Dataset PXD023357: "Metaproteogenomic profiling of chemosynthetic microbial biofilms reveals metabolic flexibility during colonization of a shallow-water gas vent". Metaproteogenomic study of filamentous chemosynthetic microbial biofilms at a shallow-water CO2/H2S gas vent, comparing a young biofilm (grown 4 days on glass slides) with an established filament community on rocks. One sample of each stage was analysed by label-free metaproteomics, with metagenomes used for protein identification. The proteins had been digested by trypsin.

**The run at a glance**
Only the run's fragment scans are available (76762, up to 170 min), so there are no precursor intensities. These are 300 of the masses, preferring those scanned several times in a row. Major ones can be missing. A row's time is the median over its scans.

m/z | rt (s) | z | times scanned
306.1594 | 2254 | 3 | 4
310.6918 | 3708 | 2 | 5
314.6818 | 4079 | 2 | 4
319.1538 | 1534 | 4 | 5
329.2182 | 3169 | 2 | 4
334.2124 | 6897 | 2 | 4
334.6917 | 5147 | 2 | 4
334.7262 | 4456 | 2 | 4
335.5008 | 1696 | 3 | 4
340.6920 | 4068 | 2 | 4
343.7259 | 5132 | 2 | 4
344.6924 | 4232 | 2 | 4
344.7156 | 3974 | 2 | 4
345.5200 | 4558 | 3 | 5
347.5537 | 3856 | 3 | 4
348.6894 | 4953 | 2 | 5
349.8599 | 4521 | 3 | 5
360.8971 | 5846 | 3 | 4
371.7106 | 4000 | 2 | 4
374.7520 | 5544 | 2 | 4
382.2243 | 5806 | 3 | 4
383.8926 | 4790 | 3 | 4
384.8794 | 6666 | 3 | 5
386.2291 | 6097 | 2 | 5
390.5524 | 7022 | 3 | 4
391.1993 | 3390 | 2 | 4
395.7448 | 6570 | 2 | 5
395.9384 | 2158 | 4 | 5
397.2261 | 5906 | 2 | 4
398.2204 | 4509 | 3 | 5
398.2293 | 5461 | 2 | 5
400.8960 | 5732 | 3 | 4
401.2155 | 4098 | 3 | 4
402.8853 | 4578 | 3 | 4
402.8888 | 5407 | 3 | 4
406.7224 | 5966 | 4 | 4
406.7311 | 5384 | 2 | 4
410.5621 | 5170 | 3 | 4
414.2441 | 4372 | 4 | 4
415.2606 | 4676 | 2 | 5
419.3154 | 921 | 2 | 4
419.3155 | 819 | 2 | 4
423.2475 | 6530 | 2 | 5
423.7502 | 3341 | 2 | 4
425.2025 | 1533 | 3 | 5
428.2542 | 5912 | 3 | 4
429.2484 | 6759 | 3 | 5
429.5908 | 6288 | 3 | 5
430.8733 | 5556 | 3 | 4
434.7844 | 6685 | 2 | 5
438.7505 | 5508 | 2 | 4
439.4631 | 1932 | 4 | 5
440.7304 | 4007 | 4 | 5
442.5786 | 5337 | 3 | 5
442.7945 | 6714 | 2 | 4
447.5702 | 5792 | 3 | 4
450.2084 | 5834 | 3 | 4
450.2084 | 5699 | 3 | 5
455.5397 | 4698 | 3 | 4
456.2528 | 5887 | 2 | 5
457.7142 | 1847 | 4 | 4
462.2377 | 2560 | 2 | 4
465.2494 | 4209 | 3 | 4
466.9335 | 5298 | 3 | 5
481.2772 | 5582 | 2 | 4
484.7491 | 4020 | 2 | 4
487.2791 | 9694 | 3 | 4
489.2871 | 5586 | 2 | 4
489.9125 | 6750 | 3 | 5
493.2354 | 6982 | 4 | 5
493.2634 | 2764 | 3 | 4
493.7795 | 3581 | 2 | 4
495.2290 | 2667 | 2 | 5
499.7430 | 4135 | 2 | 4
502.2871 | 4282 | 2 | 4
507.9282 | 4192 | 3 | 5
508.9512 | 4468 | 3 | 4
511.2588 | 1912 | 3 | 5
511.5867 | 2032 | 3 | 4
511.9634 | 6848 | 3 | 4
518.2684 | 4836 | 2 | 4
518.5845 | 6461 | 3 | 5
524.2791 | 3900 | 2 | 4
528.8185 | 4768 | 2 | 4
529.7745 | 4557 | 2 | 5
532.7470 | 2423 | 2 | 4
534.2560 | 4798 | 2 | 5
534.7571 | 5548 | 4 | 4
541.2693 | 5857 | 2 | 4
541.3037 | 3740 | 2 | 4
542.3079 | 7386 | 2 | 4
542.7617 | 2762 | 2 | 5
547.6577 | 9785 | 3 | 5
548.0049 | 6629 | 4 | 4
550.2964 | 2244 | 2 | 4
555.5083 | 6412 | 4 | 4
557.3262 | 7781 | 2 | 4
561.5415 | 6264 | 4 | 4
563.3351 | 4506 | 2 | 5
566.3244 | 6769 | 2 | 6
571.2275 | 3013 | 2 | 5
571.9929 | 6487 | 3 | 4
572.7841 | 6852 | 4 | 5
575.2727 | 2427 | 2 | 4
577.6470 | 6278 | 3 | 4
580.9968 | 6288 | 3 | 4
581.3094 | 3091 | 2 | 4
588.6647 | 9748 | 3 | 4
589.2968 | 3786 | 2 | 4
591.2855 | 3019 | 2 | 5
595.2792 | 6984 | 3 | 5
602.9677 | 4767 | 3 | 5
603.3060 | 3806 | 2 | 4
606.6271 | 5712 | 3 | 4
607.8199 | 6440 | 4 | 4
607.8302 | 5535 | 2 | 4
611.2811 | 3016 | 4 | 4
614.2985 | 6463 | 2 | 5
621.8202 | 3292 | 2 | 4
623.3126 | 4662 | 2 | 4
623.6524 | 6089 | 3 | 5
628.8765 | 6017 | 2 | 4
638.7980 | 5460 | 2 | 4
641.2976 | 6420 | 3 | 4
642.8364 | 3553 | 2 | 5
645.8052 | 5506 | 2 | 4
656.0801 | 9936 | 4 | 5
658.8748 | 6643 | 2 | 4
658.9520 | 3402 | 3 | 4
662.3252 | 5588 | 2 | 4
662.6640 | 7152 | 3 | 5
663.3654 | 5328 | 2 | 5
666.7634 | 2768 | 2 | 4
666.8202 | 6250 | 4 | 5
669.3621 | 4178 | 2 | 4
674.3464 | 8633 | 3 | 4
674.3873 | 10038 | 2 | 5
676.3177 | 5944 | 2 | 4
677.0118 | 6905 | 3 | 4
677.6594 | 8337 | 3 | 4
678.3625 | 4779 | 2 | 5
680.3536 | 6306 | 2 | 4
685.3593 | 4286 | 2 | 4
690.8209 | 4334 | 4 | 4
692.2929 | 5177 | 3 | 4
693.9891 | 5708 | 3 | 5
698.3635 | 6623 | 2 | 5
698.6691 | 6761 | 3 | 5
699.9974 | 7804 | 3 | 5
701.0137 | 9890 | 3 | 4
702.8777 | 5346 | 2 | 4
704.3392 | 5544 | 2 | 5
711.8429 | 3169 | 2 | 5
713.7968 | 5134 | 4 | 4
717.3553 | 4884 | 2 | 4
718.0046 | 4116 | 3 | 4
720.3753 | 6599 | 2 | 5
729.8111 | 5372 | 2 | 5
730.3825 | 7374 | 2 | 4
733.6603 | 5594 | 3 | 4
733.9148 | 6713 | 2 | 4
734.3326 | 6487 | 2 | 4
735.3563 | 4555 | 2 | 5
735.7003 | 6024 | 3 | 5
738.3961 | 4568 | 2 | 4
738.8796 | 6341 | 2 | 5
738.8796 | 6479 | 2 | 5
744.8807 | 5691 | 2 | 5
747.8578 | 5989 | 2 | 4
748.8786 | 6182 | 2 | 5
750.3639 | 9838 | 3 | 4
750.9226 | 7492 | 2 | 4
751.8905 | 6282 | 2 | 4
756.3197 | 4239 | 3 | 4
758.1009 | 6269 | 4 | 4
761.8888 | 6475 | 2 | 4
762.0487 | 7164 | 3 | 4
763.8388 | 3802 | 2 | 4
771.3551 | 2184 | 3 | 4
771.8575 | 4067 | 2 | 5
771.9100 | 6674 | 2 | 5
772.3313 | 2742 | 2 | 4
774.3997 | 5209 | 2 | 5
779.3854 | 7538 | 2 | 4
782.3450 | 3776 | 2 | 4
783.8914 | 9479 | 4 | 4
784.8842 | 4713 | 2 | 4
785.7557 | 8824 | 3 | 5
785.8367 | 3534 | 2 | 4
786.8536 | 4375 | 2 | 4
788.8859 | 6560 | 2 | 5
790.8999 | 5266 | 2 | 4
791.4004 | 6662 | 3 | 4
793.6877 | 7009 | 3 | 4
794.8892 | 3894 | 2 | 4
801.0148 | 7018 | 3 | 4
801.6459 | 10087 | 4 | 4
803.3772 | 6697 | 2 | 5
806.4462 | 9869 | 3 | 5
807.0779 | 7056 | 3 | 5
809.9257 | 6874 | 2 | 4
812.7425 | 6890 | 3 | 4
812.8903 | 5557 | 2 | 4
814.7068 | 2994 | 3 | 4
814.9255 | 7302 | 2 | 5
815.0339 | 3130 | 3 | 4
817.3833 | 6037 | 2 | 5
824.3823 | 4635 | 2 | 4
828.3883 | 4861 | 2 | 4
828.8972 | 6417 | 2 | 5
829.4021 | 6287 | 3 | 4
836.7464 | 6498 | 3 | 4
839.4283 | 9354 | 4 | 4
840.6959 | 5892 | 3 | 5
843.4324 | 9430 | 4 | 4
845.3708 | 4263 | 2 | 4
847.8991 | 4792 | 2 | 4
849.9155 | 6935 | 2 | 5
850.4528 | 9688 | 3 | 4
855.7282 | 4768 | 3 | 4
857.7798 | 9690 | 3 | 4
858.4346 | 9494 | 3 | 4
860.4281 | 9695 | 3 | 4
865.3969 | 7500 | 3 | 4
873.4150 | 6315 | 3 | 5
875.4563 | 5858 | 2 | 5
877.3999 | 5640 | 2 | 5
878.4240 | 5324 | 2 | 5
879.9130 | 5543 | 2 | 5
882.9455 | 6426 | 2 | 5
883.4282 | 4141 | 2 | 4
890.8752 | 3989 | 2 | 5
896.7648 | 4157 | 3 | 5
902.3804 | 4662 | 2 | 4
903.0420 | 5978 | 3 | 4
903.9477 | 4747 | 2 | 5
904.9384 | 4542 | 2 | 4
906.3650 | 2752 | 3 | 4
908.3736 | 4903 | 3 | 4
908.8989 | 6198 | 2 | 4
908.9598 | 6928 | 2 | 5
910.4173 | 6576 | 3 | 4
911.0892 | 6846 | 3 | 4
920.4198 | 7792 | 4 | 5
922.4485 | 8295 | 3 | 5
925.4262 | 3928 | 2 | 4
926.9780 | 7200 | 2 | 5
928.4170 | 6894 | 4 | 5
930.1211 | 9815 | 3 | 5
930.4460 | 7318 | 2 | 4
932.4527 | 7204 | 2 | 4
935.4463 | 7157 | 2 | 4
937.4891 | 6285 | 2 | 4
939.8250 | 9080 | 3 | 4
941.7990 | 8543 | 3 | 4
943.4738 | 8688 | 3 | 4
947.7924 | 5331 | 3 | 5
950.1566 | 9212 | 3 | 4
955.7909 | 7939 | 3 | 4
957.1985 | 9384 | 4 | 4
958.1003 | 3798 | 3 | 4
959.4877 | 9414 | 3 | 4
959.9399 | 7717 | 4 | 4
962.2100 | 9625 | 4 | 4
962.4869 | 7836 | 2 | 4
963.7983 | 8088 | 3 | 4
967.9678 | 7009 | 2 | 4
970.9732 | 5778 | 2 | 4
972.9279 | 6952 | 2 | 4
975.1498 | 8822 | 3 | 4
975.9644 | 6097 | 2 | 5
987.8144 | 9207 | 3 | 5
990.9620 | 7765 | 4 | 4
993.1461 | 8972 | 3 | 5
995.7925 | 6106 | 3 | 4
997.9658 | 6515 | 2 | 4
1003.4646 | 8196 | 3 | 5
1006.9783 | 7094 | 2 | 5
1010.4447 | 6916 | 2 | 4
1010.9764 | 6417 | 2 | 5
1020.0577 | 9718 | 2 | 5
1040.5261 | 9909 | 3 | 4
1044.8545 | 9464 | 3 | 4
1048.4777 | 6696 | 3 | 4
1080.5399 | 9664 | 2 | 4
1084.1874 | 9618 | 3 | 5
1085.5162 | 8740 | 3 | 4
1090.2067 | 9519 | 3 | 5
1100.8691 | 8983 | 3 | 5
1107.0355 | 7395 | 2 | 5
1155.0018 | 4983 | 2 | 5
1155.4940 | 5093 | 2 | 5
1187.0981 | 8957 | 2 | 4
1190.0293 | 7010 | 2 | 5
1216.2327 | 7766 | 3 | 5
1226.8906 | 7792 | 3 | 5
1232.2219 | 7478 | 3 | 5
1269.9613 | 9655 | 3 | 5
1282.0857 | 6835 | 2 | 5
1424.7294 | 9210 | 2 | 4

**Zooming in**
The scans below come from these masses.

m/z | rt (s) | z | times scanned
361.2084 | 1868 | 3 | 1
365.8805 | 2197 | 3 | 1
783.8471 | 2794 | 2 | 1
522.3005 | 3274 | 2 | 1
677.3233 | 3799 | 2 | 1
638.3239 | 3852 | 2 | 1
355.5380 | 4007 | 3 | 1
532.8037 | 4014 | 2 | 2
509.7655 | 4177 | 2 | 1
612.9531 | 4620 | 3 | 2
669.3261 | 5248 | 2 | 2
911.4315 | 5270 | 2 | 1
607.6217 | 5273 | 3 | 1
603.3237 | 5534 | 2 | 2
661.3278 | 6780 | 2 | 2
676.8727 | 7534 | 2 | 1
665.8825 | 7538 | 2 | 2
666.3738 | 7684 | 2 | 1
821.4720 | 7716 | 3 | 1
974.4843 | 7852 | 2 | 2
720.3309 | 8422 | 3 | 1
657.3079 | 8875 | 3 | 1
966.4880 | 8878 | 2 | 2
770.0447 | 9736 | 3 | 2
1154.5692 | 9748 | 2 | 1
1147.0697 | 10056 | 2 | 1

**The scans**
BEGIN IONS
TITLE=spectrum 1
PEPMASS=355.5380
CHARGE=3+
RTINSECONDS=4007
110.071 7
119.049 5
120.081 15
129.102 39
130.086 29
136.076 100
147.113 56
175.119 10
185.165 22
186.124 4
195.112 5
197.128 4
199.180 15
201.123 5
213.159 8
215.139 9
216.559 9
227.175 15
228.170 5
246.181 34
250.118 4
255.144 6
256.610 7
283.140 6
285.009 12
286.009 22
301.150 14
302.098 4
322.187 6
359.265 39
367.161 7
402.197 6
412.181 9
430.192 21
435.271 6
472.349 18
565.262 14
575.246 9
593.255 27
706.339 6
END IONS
Leading candidate: KGDEYLLVK
Estimated probability: 99%
Interpreted peaks: 147.11 is y1, 246.18 is y2, 359.27 is y3, 472.35 is y4, 186.12 is b2, 301.15 is b3, 430.19 is b4, 593.26 is b5, 706.34 is b6, 129.10 is y1-H2O, 130.09 is y1-NH3, 228.17 is y2-H2O, 283.14 is b3-H2O, 412.18 is b4-H2O, 575.25 is b5-H2O, 402.20 is a4, 565.26 is a5, 185.17 is int(LV-CO), 199.18 is int(LL-CO), 213.16 is int(LV), 227.18 is int(LL), 302.10 is int(GDE), 136.08 is imm. Y

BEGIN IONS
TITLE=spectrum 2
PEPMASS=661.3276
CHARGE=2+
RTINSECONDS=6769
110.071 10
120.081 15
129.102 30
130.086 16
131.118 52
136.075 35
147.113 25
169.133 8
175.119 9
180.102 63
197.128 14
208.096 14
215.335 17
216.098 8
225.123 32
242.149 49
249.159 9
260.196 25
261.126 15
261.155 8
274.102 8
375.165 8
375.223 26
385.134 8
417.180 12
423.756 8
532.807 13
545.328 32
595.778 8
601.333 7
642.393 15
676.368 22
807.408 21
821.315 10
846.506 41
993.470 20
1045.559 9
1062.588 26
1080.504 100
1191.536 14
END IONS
Leading candidate: LQSGEMMGLDLK
Estimated probability: 99%
Interpreted peaks: 147.11 is y1, 260.20 is y2, 375.22 is y3, 545.33 is y5, 676.37 is y6, 807.41 is y7, 993.47 is y9, 1080.50 is y10, 242.15 is b2, 129.10 is y1-H2O, 130.09 is y1-NH3, 1191.54 is y11-NH3, 595.78 is y11-H2O²⁺, 225.12 is b2-NH3, 216.10 is int(QS), 274.10 is int(SGE), 417.18 is int(MGLD)

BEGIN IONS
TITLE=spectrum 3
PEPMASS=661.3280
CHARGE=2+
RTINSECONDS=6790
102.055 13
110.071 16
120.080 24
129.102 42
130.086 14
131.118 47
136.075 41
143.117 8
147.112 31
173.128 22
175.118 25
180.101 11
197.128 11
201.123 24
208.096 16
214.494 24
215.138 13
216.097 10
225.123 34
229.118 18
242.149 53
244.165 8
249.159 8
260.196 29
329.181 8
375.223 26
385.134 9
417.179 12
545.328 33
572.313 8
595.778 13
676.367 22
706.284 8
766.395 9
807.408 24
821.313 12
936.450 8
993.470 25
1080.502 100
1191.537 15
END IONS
Same precursor as scan 2 and at about the same time. The peaks in common include that scan's y1, y2, y3, y5, y6, y7, y9 and y10.
Leading candidate: LQSGEMMGLDLK
Estimated probability: 99%
Interpreted peaks: 147.11 is y1, 260.20 is y2, 375.22 is y3, 545.33 is y5, 676.37 is y6, 807.41 is y7, 936.45 is y8, 993.47 is y9, 1080.50 is y10, 242.15 is b2, 329.18 is b3, 129.10 is y1-H2O, 130.09 is y1-NH3, 1191.54 is y11-NH3, 595.78 is y11-H2O²⁺, 225.12 is b2-NH3, 201.12 is int(LD-CO), 216.10 is int(QS), 229.12 is int(LD), 417.18 is int(MGLD), 102.06 is imm. E

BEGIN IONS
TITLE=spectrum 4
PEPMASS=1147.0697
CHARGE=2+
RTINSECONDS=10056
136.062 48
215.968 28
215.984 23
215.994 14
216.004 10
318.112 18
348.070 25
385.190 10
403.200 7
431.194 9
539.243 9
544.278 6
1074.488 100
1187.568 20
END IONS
Leading candidate: EMGILTLM[+15.9949]SLIPFGSFYNDK selected as M+1
Estimated probability: 90%
Interpreted peaks: 539.24 is y4, 1074.49 is y9, 1187.57 is y10, 318.11 is b3, 431.19 is b4, 544.28 is b5, 403.20 is a4

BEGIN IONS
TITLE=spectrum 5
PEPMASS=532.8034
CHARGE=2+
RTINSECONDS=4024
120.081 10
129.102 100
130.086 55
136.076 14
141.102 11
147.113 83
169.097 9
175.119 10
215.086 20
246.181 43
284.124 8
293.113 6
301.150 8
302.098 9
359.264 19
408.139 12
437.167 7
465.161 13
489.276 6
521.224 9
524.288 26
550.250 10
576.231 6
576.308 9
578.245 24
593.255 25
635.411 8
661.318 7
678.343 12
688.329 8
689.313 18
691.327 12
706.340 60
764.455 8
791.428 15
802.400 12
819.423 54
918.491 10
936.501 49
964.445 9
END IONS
Same neutral mass as scan 1, at another charge and at about the same time. Shared peaks include that scan's b3, b5, b6, y1, y2 and y3.
Leading candidate: KGDEYLLVK
Estimated probability: 99%
Interpreted peaks: 147.11 is y1, 246.18 is y2, 359.26 is y3, 635.41 is y5, 764.46 is y6, 936.50 is y8, 301.15 is b3, 593.26 is b5, 706.34 is b6, 819.42 is b7, 918.49 is b8, 129.10 is y1-H2O, 130.09 is y1-NH3, 169.10 is b2-NH3, 284.12 is b3-NH3, 576.23 is b5-NH3, 688.33 is b6-H2O, 689.31 is b6-NH3, 802.40 is b7-NH3, 678.34 is a6, 791.43 is a7, 524.29 is parent-NH3²⁺, 293.11 is int(EY), 302.10 is int(GDE), 408.14 is int(DEY), 465.16 is int(GDEY), 521.22 is int(DEYL), 136.08 is imm. Y

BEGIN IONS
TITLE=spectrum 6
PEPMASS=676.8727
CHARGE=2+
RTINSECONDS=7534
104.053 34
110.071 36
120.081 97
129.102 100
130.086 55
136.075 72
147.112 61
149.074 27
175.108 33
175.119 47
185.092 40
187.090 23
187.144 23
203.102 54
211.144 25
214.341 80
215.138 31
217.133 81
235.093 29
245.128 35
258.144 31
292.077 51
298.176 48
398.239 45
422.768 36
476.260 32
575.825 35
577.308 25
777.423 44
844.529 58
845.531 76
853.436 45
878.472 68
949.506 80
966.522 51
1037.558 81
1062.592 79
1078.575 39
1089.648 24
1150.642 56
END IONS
Leading candidate: TTLAIDTIINQK + a sodium ion in place of a proton (+21.982 Da) (site open)
Estimated probability: 85%
Interpreted peaks: 147.11 is y1, 853.44 is y7, 966.52 is y8, 1037.56 is y9, 1150.64 is y10, 575.83 is y10²⁺, 203.10 is b2, 1078.58 is b10, 129.10 is y1-H2O, 130.09 is y1-NH3, 258.14 is y2-NH3, 185.09 is b2-H2O, 298.18 is b3-H2O, 175.11 is a2

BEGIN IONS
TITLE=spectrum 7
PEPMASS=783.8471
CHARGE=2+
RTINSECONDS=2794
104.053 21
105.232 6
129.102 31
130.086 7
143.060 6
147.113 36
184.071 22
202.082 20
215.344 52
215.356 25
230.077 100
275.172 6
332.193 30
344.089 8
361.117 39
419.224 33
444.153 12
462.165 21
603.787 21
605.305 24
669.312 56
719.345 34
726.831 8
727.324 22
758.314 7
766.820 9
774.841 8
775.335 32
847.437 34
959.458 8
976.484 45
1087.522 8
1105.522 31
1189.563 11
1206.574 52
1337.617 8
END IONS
Leading candidate: N[+0.9840]QMTDEKNWSGQK
Estimated probability: 60%
Next best: NQ[+0.9840]MTDEKNWSGQK (30%)
Interpreted peaks, taking the likeliest candidate: 147.11 is y1, 275.17 is y2, 332.19 is y3, 419.22 is y4, 605.31 is y5, 719.35 is y6, 847.44 is y7, 976.48 is y8, 129.10 is y1-H2O, 130.09 is y1-NH3, 959.46 is y8-NH3, 774.84 is parent-H2O²⁺, 775.34 is parent-NH3²⁺, 104.05 is imm. M

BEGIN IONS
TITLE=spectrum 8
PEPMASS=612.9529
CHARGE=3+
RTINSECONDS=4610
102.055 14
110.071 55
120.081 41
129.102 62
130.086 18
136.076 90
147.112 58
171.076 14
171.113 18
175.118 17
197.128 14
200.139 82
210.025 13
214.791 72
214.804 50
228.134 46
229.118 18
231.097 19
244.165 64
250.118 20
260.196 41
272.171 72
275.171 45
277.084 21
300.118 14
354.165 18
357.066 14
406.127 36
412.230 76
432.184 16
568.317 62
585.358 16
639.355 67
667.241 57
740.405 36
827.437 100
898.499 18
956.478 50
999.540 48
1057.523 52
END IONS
Leading candidate: M[+15.9949]EEFNITESTAGVHGAK
Estimated probability: 99%
Interpreted peaks: 147.11 is y1, 275.17 is y3, 412.23 is y4, 568.32 is y6, 639.36 is y7, 740.41 is y8, 827.44 is y9, 956.48 is y10, 1057.52 is y11, 277.08 is b2, 406.13 is b3, 667.24 is b5, 129.10 is y1-H2O, 130.09 is y1-NH3, 200.14 is y2-H2O, 228.13 is int(NI), 231.10 is int(TE), 102.06 is imm. E, 110.07 is imm. H, 120.08 is imm. F

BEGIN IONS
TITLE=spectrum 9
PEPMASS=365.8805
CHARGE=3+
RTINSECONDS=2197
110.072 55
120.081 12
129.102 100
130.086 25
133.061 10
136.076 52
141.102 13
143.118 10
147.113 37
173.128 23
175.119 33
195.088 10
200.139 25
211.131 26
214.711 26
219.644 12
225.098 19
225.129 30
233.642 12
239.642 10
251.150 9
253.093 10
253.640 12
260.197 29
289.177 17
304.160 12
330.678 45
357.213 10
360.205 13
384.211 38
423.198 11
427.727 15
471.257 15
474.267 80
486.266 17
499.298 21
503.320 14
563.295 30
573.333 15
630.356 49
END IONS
Leading candidate: KISHGVGVE[+14.0157]R
Estimated probability: 65%
Interpreted peaks: 175.12 is y1, 474.27 is y4, 573.33 is y5, 630.36 is y6, 384.21 is y7²⁺, 427.73 is y8²⁺, 233.64 is b4²⁺, 225.13 is b4-NH3²⁺, 253.64 is b5-NH3²⁺, 360.21 is parent-NH3³⁺, 110.07 is imm. H

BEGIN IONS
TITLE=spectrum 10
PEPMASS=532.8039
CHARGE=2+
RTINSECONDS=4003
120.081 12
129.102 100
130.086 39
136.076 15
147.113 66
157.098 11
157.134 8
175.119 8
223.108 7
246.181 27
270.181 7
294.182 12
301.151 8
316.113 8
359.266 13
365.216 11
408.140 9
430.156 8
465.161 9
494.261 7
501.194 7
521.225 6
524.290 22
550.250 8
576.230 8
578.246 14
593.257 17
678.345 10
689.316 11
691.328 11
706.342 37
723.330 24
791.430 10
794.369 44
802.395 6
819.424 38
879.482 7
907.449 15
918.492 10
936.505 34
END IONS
The same precursor as scan 5 and at about the same time. Recurring here: that scan's b5, b6, b7, b8, y1, y2, y3 and y8.
Leading candidate: KGDEYLLVK
Estimated probability: 99%
Interpreted peaks: 147.11 is y1, 246.18 is y2, 359.27 is y3, 879.48 is y7, 936.51 is y8, 301.15 is b3, 593.26 is b5, 706.34 is b6, 819.42 is b7, 918.49 is b8, 129.10 is y1-H2O, 130.09 is y1-NH3, 576.23 is b5-NH3, 689.32 is b6-NH3, 802.40 is b7-NH3, 678.35 is a6, 791.43 is a7, 524.29 is parent-NH3²⁺, 408.14 is int(DEY), 465.16 is int(GDEY), 521.23 is int(DEYL), 136.08 is imm. Y
Likely interfering peptide: GVIANDEAFK, 2+, precursor 532.27. Ions: 157.10 is b2, 270.18 is b3, 294.18 is y2, 365.22 is y3, 494.26 is y4, 723.33 is y6, 794.37 is y7, 907.45 is y8

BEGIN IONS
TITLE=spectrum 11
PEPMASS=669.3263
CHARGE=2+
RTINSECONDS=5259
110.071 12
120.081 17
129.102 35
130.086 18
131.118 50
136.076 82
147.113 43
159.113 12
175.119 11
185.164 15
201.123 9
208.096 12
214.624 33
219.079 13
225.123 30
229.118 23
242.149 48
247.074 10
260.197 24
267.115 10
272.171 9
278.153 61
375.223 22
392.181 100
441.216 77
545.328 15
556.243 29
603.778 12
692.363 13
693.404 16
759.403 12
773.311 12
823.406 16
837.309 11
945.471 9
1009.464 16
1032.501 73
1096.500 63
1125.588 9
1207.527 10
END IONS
Against scan 3, this peptide measures about 16.00 Da heavier. Recurring here: that scan's b2, y1, y2, y3 and y5. Shifted by that mass: scan 3's y6 to 692.36, y7 to 823.41, y9 to 1009.46, y10 to 1096.50.
Leading candidate: LQSGEMM[+15.9949]GLDLK
Estimated probability: 95%
Interpreted peaks: 147.11 is y1, 260.20 is y2, 375.22 is y3, 545.33 is y5, 692.36 is y6, 823.41 is y7, 1009.46 is y9, 1096.50 is y10, 242.15 is b2, 129.10 is y1-H2O, 130.09 is y1-NH3, 759.40 is y7-CH4SO, 945.47 is y9-CH4SO, 1032.50 is y10-CH4SO, 1207.53 is y11-NH3, 603.78 is y11-H2O²⁺, 225.12 is b2-NH3

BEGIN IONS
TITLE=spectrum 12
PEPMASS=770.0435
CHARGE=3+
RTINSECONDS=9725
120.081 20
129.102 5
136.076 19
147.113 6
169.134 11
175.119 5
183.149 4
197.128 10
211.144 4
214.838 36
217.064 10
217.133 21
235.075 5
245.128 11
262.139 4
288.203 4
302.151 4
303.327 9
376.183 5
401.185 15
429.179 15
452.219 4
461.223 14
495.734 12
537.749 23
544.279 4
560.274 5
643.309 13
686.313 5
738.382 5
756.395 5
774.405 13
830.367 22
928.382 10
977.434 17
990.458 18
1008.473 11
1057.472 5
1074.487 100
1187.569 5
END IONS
Leading candidate: EM[+15.9949]GILTLM[+15.9949]SLIPFGSFYNDK
Estimated probability: 99%
Interpreted peaks: 147.11 is y1, 262.14 is y2, 376.18 is y3, 686.31 is y5, 830.37 is y7, 977.43 is y8, 1074.49 is y9, 537.75 is y9²⁺, 1187.57 is y10, 560.27 is b5, 774.41 is b7, 1008.47 is b9, 129.10 is y1-H2O, 429.18 is b4-H2O, 643.31 is b6-H2O, 756.40 is b7-H2O, 990.46 is b9-H2O, 183.15 is int(IP-CO), 211.14 is int(IP), 217.06 is int(M[+15.9949]S-H2O), 217.13 is int(PF-CO), 235.08 is int(M[+15.9949]S), 245.13 is int(PF), 302.15 is int(PFG), 120.08 is imm. F, 136.08 is imm. Y

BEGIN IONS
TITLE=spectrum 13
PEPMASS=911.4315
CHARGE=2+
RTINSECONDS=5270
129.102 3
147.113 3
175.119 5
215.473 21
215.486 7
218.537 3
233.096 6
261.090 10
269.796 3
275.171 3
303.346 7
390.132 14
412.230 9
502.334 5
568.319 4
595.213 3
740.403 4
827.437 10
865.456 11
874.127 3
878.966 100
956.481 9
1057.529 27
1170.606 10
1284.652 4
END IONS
Leading candidate: MEEFNITESTAGVHGAK selected as M+1
Estimated probability: 99%
Interpreted peaks: 147.11 is y1, 275.17 is y3, 412.23 is y4, 568.32 is y6, 740.40 is y8, 827.44 is y9, 956.48 is y10, 1057.53 is y11, 1170.61 is y12, 1284.65 is y13, 261.09 is b2, 390.13 is b3, 129.10 is y1-H2O, 233.10 is a2

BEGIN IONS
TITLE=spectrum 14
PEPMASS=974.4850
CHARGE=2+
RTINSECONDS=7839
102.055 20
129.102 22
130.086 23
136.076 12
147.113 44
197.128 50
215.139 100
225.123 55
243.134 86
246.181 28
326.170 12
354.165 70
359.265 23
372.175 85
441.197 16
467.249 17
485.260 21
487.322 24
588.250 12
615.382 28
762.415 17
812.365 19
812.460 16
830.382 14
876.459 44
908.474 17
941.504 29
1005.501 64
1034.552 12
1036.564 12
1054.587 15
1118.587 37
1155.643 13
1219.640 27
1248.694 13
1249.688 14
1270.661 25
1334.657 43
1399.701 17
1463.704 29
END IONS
Leading candidate: EIELEDTLENM[+15.9949]GAQLVK
Estimated probability: 99%
Interpreted peaks: 147.11 is y1, 246.18 is y2, 359.27 is y3, 487.32 is y4, 615.38 is y6, 762.42 is y7, 876.46 is y8, 1005.50 is y9, 1118.59 is y10, 1219.64 is y11, 1334.66 is y12, 1463.70 is y13, 243.13 is b2, 372.18 is b3, 485.26 is b4, 830.38 is b7, 129.10 is y1-H2O, 130.09 is y1-NH3, 812.46 is y8-CH4SO, 941.50 is y9-CH4SO, 1054.59 is y10-CH4SO, 1270.66 is y12-CH4SO, 1399.70 is y13-CH4SO, 225.12 is b2-H2O, 354.17 is b3-H2O, 467.25 is b4-H2O, 812.37 is b7-H2O, 102.06 is a1, 215.14 is a2

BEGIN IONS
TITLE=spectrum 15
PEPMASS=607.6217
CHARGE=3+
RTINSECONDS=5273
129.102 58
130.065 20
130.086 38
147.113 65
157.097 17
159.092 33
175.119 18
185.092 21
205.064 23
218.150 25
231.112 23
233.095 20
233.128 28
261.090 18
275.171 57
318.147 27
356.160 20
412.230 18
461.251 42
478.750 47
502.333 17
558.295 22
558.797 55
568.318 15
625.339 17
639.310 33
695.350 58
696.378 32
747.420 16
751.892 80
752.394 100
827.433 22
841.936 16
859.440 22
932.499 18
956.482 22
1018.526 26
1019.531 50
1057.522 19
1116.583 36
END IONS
Against scan 8, this peptide measures about 15.99 Da lighter. Shared peaks include that scan's y1, y3, y4, y6, y9, y10 and y11. Shifted by that mass: scan 8's b2 to 261.09.
Leading candidate: MEEFNITESTAGVHGAK
Estimated probability: 99%
Interpreted peaks: 147.11 is y1, 218.15 is y2, 275.17 is y3, 412.23 is y4, 568.32 is y6, 827.43 is y9, 956.48 is y10, 478.75 is y10²⁺, 1057.52 is y11, 261.09 is b2, 129.10 is y1-H2O, 130.09 is y1-NH3, 233.10 is a2

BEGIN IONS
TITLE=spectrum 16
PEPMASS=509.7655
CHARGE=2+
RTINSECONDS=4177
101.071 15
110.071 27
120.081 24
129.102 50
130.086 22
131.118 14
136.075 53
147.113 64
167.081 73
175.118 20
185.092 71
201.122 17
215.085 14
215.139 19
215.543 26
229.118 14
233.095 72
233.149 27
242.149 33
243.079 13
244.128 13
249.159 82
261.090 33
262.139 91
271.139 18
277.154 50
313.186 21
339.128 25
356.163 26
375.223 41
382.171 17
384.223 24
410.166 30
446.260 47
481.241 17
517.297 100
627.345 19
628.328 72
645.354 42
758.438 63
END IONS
Leading candidate: EMLQAAIDK
Estimated probability: 99%
Interpreted peaks: 147.11 is y1, 262.14 is y2, 375.22 is y3, 446.26 is y4, 517.30 is y5, 645.35 is y6, 758.44 is y7, 261.09 is b2, 129.10 is y1-H2O, 130.09 is y1-NH3, 244.13 is y2-H2O, 627.35 is y6-H2O, 628.33 is y6-NH3, 243.08 is b2-H2O, 356.16 is b3-H2O, 233.10 is a2, 201.12 is int(ID-CO), 229.12 is int(ID), 242.15 is int(LQ), 271.14 is int(QAA), 313.19 is int(LQA), 384.22 is int(LQAA), 101.07 is imm. Q

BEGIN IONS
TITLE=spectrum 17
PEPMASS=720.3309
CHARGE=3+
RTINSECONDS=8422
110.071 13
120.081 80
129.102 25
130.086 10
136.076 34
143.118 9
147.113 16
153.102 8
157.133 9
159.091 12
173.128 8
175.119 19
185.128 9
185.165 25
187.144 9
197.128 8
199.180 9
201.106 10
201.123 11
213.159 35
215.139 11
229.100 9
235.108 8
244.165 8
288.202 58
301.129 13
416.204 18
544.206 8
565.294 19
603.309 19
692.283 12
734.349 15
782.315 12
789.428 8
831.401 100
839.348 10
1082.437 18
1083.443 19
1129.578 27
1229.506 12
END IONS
Leading candidate: YHPMYFQDFVPMEADIR
Estimated probability: 99%
Interpreted peaks: 175.12 is y1, 288.20 is y2, 603.31 is y5, 734.35 is y6, 831.40 is y7, 416.20 is y7²⁺, 301.13 is b2, 692.28 is b5, 839.35 is b6, 1082.44 is b8, 1229.51 is b9, 197.13 is int(VP), 201.11 is int(PM-CO), 229.10 is int(PM), 544.21 is int(PMEAD), 782.32 is int(PMYFQD), 110.07 is imm. H, 120.08 is imm. F, 136.08 is imm. Y, 1083.44 is b8 13C

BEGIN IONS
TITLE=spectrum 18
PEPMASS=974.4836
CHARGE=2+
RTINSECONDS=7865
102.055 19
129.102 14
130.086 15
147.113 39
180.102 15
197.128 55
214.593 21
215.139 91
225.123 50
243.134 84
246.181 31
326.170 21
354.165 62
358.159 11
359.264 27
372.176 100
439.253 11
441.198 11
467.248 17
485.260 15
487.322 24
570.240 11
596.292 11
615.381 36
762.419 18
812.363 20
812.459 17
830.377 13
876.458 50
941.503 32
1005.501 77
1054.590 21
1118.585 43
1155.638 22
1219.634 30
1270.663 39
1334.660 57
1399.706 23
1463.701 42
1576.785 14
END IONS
The same precursor as scan 14 and at about the same time. The peaks in common include scan 14's y6, y7, y8, y9, y10, y11, y12 and y13.
Leading candidate: EIELEDTLENM[+15.9949]GAQLVK
Estimated probability: 99%
Interpreted peaks: 147.11 is y1, 246.18 is y2, 359.26 is y3, 487.32 is y4, 615.38 is y6, 762.42 is y7, 876.46 is y8, 1005.50 is y9, 1118.59 is y10, 1219.63 is y11, 1334.66 is y12, 1463.70 is y13, 1576.79 is y14, 243.13 is b2, 372.18 is b3, 485.26 is b4, 830.38 is b7, 129.10 is y1-H2O, 130.09 is y1-NH3, 812.46 is y8-CH4SO, 941.50 is y9-CH4SO, 1054.59 is y10-CH4SO, 1155.64 is y11-CH4SO, 1270.66 is y12-CH4SO, 1399.71 is y13-CH4SO, 225.12 is b2-H2O, 354.17 is b3-H2O, 467.25 is b4-H2O, 596.29 is b5-H2O, 812.36 is b7-H2O, 102.06 is a1, 215.14 is a2, 358.16 is int(LED)

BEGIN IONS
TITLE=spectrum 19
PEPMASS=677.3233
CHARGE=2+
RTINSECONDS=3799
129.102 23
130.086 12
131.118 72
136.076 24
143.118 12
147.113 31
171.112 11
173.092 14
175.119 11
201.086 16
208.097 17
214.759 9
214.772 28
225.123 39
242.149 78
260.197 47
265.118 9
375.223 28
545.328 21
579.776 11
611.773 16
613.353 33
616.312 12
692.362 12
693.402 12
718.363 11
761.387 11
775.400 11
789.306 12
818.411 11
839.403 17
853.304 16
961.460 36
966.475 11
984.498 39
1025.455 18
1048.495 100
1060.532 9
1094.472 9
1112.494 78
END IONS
Relative to scan 11, this peptide measures about 15.99 Da heavier. The peaks in common include scan 11's b2, y1, y2, y3, y5 and y6. Shifted by that mass: that scan's y7 to 839.40, y9 to 1025.46, y10 to 1112.49.
Leading candidate: LQSGEM[+15.9949]M[+15.9949]GLDLK
Estimated probability: 99%
Interpreted peaks: 147.11 is y1, 260.20 is y2, 375.22 is y3, 545.33 is y5, 692.36 is y6, 839.40 is y7, 1025.46 is y9, 1112.49 is y10, 242.15 is b2, 129.10 is y1-H2O, 130.09 is y1-NH3, 775.40 is y7-CH4SO, 961.46 is y9-CH4SO, 1048.50 is y10-CH4SO, 611.77 is y11-H2O²⁺, 225.12 is b2-NH3, 143.12 is int(GL-CO), 171.11 is int(GL)

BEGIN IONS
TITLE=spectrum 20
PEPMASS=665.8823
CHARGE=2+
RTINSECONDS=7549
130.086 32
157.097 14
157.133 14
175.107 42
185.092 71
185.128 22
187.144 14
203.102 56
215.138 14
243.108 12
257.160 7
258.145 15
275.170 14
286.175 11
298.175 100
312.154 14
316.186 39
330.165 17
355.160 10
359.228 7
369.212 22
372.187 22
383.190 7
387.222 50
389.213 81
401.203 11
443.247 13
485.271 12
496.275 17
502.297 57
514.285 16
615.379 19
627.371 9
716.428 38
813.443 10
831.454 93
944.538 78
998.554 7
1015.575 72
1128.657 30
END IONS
Relative to scan 6, this peptide measures about 21.98 Da lighter. Recurring here: scan 6's b2. Moved by the same mass: that scan's y7 to 831.45, y8 to 944.54, y9 to 1015.58, y10 to 1128.66.
Leading candidate: TTLAIDTIINQK
Estimated probability: 80%
Next best: TTIAIDTILNQK (20%)
Interpreted peaks, taking the likeliest candidate: 275.17 is y2, 389.21 is y3, 502.30 is y4, 615.38 is y5, 716.43 is y6, 831.45 is y7, 944.54 is y8, 1015.58 is y9, 1128.66 is y10, 203.10 is b2, 316.19 is b3, 387.22 is b4, 130.09 is y1-NH3, 257.16 is y2-H2O, 258.15 is y2-NH3, 372.19 is y3-NH3, 485.27 is y4-NH3, 813.44 is y7-H2O, 998.55 is y9-NH3, 185.09 is b2-H2O, 298.18 is b3-H2O, 369.21 is b4-H2O, 175.11 is a2, 359.23 is a4, 157.13 is int(LA-CO), 185.13 is int(LA), 187.14 is int(TL-CO), 215.14 is int(TL), 243.11 is int(NQ), 286.18 is int(TLA), 312.15 is int(IDT-H2O), 330.17 is int(IDT), 401.20 is int(AIDT), 443.25 is int(IDTI)

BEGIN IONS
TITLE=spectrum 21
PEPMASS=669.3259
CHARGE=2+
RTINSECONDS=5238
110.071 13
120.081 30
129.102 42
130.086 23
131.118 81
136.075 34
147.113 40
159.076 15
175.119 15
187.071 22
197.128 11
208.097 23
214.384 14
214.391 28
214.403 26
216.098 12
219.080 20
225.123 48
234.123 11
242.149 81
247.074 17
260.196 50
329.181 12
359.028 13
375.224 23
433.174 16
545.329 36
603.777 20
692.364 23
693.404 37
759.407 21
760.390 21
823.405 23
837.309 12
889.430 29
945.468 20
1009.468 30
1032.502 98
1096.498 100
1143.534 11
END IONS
The same precursor as scan 11 and at about the same time. The peaks in common include scan 11's y1, y2, y3, y5, y6, y7, y9 and y10.
Leading candidate: LQSGEMM[+15.9949]GLDLK
Estimated probability: 95%
Interpreted peaks: 147.11 is y1, 260.20 is y2, 375.22 is y3, 545.33 is y5, 692.36 is y6, 823.41 is y7, 1009.47 is y9, 1096.50 is y10, 242.15 is b2, 329.18 is b3, 129.10 is y1-H2O, 130.09 is y1-NH3, 759.41 is y7-CH4SO, 945.47 is y9-CH4SO, 1032.50 is y10-CH4SO, 603.78 is y11-H2O²⁺, 225.12 is b2-NH3, 159.08 is int(GE-CO), 187.07 is int(GE), 216.10 is int(QS), 433.17 is int(M[+15.9949]GLD)

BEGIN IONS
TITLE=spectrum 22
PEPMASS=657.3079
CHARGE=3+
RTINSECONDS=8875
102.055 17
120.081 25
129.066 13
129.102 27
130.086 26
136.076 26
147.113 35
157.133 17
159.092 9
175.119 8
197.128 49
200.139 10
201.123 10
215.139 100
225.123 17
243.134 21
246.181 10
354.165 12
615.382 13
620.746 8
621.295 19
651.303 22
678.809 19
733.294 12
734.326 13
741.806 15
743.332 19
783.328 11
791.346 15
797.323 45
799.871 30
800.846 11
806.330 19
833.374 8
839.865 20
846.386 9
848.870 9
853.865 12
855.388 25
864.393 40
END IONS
Against scan 14, the neutral mass is about 21.95 Da heavier. Shared peaks include scan 14's b2, y1, y2 and y6.
Leading candidate: EIELEDTLENMGAQLVK with a calcium ion in place of two protons (+37.947 Da) (unlocalised)
Estimated probability: 90%
Interpreted peaks: 147.11 is y1, 246.18 is y2, 615.38 is y6, 621.30 is y11²⁺, 678.81 is y12²⁺, 743.33 is y13²⁺, 799.87 is y14²⁺, 864.39 is y15²⁺, 243.13 is b2, 129.10 is y1-H2O, 130.09 is y1-NH3, 734.33 is y13-H2O²⁺, 855.39 is y15-H2O²⁺, 225.12 is b2-H2O, 354.17 is b3-H2O, 102.06 is a1, 215.14 is a2, 651.30 is parent-H2O³⁺, 129.07 is int(GA)

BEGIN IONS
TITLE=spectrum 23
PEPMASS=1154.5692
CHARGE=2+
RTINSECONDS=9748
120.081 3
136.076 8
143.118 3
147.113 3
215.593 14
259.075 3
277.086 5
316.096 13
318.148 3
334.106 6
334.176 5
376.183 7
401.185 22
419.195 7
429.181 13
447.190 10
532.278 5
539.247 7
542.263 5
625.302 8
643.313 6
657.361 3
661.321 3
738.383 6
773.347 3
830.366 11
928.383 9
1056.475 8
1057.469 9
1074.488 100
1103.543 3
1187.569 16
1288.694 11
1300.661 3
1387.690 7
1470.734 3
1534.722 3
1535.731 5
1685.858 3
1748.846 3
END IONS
Same neutral mass as scan 12, at another charge and at about the same time. The peaks in common include that scan's y1, y3, y7, y9 and y10.
Leading candidate: EM[+15.9949]GILTLM[+15.9949]SLIPFGSFYNDK
Estimated probability: 99%
Interpreted peaks: 147.11 is y1, 376.18 is y3, 539.25 is y4, 773.35 is y6, 830.37 is y7, 1074.49 is y9, 1187.57 is y10, 1300.66 is y11, 1387.69 is y12, 1534.72 is y13, 1748.85 is y15, 277.09 is b2, 334.11 is b3, 447.19 is b4, 661.32 is b6, 1056.48 is y9-H2O, 1057.47 is y9-NH3, 1470.73 is y13-CH4SO, 259.08 is b2-H2O, 316.10 is b3-H2O, 429.18 is b4-H2O, 542.26 is b5-H2O, 643.31 is b6-H2O, 1103.54 is b10-H2O, 419.20 is a4, 318.15 is int(M[+15.9949]GI), 120.08 is imm. F, 136.08 is imm. Y, 1535.73 is y13 13C

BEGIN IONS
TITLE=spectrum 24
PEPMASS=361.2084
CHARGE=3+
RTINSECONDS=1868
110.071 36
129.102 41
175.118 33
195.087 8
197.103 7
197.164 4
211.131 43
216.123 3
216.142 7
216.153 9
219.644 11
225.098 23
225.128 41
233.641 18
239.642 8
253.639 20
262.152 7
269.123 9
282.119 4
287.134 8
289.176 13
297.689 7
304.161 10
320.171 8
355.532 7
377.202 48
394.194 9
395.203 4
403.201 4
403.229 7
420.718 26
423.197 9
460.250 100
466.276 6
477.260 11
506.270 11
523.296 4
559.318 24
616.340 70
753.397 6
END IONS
Leading candidate: KISHGVGVER
Estimated probability: 99%
Interpreted peaks: 175.12 is y1, 304.16 is y2, 403.23 is y3, 460.25 is y4, 559.32 is y5, 616.34 is y6, 753.40 is y7, 377.20 is y7²⁺, 420.72 is y8²⁺, 477.26 is y9²⁺, 466.28 is b4, 233.64 is b4²⁺, 523.30 is b5, 262.15 is b5²⁺, 287.13 is y2-NH3, 225.13 is b4-NH3²⁺, 506.27 is b5-NH3, 253.64 is b5-NH3²⁺, 355.53 is parent-NH3³⁺, 195.09 is int(HG), 197.10 is int(SH-CO), 225.10 is int(SH), 282.12 is int(SHG), 395.20 is int(ISHG), 110.07 is imm. H

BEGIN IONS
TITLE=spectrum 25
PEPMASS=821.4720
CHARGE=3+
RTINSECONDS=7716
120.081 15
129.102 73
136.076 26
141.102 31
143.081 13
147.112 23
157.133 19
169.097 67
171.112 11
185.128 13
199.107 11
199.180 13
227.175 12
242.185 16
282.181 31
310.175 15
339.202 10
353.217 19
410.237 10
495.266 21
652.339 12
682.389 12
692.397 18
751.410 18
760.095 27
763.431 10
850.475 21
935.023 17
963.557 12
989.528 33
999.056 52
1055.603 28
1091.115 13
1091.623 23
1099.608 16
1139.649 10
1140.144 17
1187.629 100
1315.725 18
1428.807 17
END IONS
Leading candidate: IAPALGAGNAVVLKPTPEAPLTAYK
Estimated probability: 99%
Interpreted peaks: 147.11 is y1, 310.18 is y2, 692.40 is y6, 763.43 is y7, 989.53 is y9, 495.27 is y9²⁺, 1187.63 is y11, 1315.73 is y12, 1428.81 is y13, 935.02 is y18²⁺, 999.06 is y20²⁺, 1055.60 is y21²⁺, 1091.12 is y22²⁺, 1139.65 is y23²⁺, 760.10 is y23³⁺, 185.13 is b2, 282.18 is b3, 353.22 is b4, 129.10 is y1-H2O, 157.13 is a2, 141.10 is int(AP-CO), 169.10 is int(AP), 171.11 is int(LG), 199.11 is int(PT), 242.19 is int(LK), 339.20 is int(PALG), 410.24 is int(PALGA), 136.08 is imm. Y, 1091.62 is y22²⁺ 13C, 1140.14 is y23²⁺ 13C

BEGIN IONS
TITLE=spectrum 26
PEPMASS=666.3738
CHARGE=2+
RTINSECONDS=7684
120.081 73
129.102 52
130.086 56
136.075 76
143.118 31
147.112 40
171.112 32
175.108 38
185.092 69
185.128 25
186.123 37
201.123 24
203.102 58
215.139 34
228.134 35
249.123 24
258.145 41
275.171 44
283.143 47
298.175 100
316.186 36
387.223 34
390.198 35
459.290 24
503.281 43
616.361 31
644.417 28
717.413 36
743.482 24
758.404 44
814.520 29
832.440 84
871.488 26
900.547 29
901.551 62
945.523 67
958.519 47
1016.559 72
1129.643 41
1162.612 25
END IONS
Compared with scan 6, the neutral mass is about 21.00 Da lighter. Recurring here: scan 6's b2 and y1. Shifted by that mass: that scan's y7 to 832.44, y8 to 945.52, y9 to 1016.56, y10 to 1129.64.
Leading candidate: TTLAIDTIIN[+0.9840]QK
Estimated probability: 95%
Interpreted peaks: 147.11 is y1, 275.17 is y2, 390.20 is y3, 503.28 is y4, 616.36 is y5, 717.41 is y6, 832.44 is y7, 945.52 is y8, 1016.56 is y9, 1129.64 is y10, 203.10 is b2, 316.19 is b3, 387.22 is b4, 129.10 is y1-H2O, 130.09 is y1-NH3, 258.15 is y2-NH3, 185.09 is b2-H2O, 298.18 is b3-H2O, 175.11 is a2, 185.13 is int(LA), 215.14 is int(TL)

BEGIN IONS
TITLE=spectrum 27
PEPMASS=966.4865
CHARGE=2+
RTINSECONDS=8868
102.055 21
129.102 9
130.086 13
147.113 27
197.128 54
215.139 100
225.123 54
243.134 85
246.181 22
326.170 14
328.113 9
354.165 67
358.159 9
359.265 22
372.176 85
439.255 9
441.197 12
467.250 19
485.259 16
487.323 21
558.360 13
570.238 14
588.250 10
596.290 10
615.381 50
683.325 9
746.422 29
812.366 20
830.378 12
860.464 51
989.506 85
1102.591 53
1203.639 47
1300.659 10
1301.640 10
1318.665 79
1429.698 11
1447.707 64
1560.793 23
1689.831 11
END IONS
Relative to scan 18, the neutral mass is about 15.99 Da lighter. Shared peaks include that scan's b3, b4, b7, y1, y2, y3, y4 and y6. Shifted by that mass: that scan's y7 to 746.42, y8 to 860.46, y9 to 989.51, y10 to 1102.59, y11 to 1203.64.
Leading candidate: EIELEDTLENMGAQLVK
Estimated probability: 99%
Interpreted peaks: 147.11 is y1, 246.18 is y2, 359.27 is y3, 487.32 is y4, 558.36 is y5, 615.38 is y6, 746.42 is y7, 860.46 is y8, 989.51 is y9, 1102.59 is y10, 1203.64 is y11, 1318.67 is y12, 1447.71 is y13, 1560.79 is y14, 1689.83 is y15, 243.13 is b2, 372.18 is b3, 485.26 is b4, 830.38 is b7, 129.10 is y1-H2O, 130.09 is y1-NH3, 1300.66 is y12-H2O, 1301.64 is y12-NH3, 1429.70 is y13-H2O, 225.12 is b2-H2O, 354.17 is b3-H2O, 467.25 is b4-H2O, 596.29 is b5-H2O, 812.37 is b7-H2O, 102.06 is a1, 215.14 is a2, 358.16 is int(LED)

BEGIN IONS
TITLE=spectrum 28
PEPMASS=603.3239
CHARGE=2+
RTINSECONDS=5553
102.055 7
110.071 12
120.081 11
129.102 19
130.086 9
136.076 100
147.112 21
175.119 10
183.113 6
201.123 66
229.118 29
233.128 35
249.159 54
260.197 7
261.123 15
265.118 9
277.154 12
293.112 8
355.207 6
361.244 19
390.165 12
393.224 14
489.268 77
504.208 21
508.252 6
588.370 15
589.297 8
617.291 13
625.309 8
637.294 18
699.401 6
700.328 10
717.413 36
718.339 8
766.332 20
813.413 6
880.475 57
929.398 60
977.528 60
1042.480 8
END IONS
Leading candidate: VEPYENITLK
Estimated probability: 99%
Interpreted peaks: 147.11 is y1, 260.20 is y2, 361.24 is y3, 588.37 is y5, 717.41 is y6, 880.48 is y7, 977.53 is y8, 489.27 is y8²⁺, 229.12 is b2, 129.10 is y1-H2O, 130.09 is y1-NH3, 699.40 is y6-H2O, 201.12 is a2, 233.13 is int(PY-CO), 261.12 is int(PY), 265.12 is int(YE-CO), 293.11 is int(YE), 390.17 is int(EPY), 504.21 is int(PYEN), 617.29 is int(PYENI), 718.34 is int(PYENIT), 102.06 is imm. E, 136.08 is imm. Y

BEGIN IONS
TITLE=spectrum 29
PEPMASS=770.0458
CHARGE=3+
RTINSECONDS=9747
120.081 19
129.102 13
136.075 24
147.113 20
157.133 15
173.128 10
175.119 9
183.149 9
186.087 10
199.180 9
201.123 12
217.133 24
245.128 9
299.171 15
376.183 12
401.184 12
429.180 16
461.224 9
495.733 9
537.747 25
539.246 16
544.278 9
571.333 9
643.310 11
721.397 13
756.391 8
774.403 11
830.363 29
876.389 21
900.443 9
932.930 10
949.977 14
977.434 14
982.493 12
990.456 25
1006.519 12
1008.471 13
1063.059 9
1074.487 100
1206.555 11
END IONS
The same precursor as scan 12 and at about the same time. The peaks in common include scan 12's b7, b9, y1, y3, y7, y8, y9 and y9²⁺.
Leading candidate: EM[+15.9949]GILTLM[+15.9949]SLIPFGSFYNDK
Estimated probability: 90%
Interpreted peaks: 147.11 is y1, 376.18 is y3, 539.25 is y4, 830.36 is y7, 977.43 is y8, 1074.49 is y9, 537.75 is y9²⁺, 774.40 is b7, 1008.47 is b9, 129.10 is y1-H2O, 429.18 is b4-H2O, 643.31 is b6-H2O, 756.39 is b7-H2O, 990.46 is b9-H2O, 173.13 is int(SL-CO), 201.12 is int(SL), 217.13 is int(PF-CO), 245.13 is int(PF), 120.08 is imm. F, 136.08 is imm. Y

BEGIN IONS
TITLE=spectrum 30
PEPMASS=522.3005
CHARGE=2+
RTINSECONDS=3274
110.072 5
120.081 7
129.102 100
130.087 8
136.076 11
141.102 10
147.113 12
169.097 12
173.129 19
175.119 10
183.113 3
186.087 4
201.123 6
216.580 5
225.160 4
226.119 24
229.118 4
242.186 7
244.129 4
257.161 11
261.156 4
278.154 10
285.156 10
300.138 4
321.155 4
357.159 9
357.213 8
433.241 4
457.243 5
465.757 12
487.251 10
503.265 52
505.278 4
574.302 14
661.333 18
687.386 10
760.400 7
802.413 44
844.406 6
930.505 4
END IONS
Leading candidate: LKDLAPQMK
Estimated probability: 99%
Interpreted peaks: 147.11 is y1, 278.15 is y2, 503.27 is y4, 574.30 is y5, 687.39 is y6, 802.41 is y7, 930.51 is y8, 465.76 is y8²⁺, 242.19 is b2, 357.21 is b3, 129.10 is y1-H2O, 130.09 is y1-NH3, 457.24 is y8-NH3²⁺, 225.16 is b2-NH3, 357.16 is int(PQM)

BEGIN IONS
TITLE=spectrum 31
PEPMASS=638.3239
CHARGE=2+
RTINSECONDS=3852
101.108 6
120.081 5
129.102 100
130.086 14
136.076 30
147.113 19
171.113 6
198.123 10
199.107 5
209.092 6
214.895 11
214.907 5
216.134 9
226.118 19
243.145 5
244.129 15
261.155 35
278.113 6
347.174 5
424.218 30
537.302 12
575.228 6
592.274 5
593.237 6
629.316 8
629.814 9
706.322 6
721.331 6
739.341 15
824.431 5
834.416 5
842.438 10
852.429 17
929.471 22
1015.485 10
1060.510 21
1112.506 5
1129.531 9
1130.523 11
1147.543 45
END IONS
Leading candidate: KSMSGTFLYNK
Estimated probability: 99%
Interpreted peaks: 147.11 is y1, 261.16 is y2, 424.22 is y3, 537.30 is y4, 842.44 is y7, 929.47 is y8, 1060.51 is y9, 1147.54 is y10, 216.13 is b2, 347.17 is b3, 592.27 is b6, 739.34 is b7, 852.43 is b8, 1015.49 is b9, 1129.53 is b10, 129.10 is y1-H2O, 130.09 is y1-NH3, 243.15 is y2-H2O, 244.13 is y2-NH3, 824.43 is y7-H2O, 1130.52 is y10-NH3, 198.12 is b2-H2O, 199.11 is b2-NH3, 721.33 is b7-H2O, 834.42 is b8-H2O, 1112.51 is b10-NH3, 101.11 is a1, 629.32 is parent-H2O²⁺, 629.81 is parent-NH3²⁺, 278.11 is int(YN), 120.08 is imm. F, 136.08 is imm. Y

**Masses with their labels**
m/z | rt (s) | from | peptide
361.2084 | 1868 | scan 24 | KISHGVGVER
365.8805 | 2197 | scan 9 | KISHGVGVE[+14.0157]R (uncertain)
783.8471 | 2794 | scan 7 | N[+0.9840]QMTDEKNWSGQK (uncertain)
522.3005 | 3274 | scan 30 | LKDLAPQMK
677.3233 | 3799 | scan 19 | LQSGEM[+15.9949]M[+15.9949]GLDLK
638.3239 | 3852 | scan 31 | KSMSGTFLYNK
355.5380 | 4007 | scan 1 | KGDEYLLVK
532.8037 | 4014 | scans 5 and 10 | KGDEYLLVK
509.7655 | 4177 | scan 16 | EMLQAAIDK
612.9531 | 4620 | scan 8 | M[+15.9949]EEFNITESTAGVHGAK
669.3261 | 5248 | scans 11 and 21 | LQSGEMM[+15.9949]GLDLK
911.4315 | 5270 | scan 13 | MEEFNITESTAGVHGAK selected as M+1
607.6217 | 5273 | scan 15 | MEEFNITESTAGVHGAK
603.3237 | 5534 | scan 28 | VEPYENITLK
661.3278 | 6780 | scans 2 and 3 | LQSGEMMGLDLK
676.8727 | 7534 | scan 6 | TTLAIDTIINQK + a sodium ion in place of a proton (+21.982 Da) (site open)
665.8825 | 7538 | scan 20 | TTLAIDTIINQK (I or L uncertain)
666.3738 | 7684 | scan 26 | TTLAIDTIIN[+0.9840]QK
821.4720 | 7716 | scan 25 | IAPALGAGNAVVLKPTPEAPLTAYK
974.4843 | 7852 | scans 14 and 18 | EIELEDTLENM[+15.9949]GAQLVK
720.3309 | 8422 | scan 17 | YHPMYFQDFVPMEADIR
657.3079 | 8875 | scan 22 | EIELEDTLENMGAQLVK, carrying a calcium ion in place of two protons (+37.947 Da) at an undetermined site
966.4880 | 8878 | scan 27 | EIELEDTLENMGAQLVK
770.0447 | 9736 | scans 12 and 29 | EM[+15.9949]GILTLM[+15.9949]SLIPFGSFYNDK
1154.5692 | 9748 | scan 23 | EM[+15.9949]GILTLM[+15.9949]SLIPFGSFYNDK
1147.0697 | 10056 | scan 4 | EMGILTLM[+15.9949]SLIPFGSFYNDK selected as M+1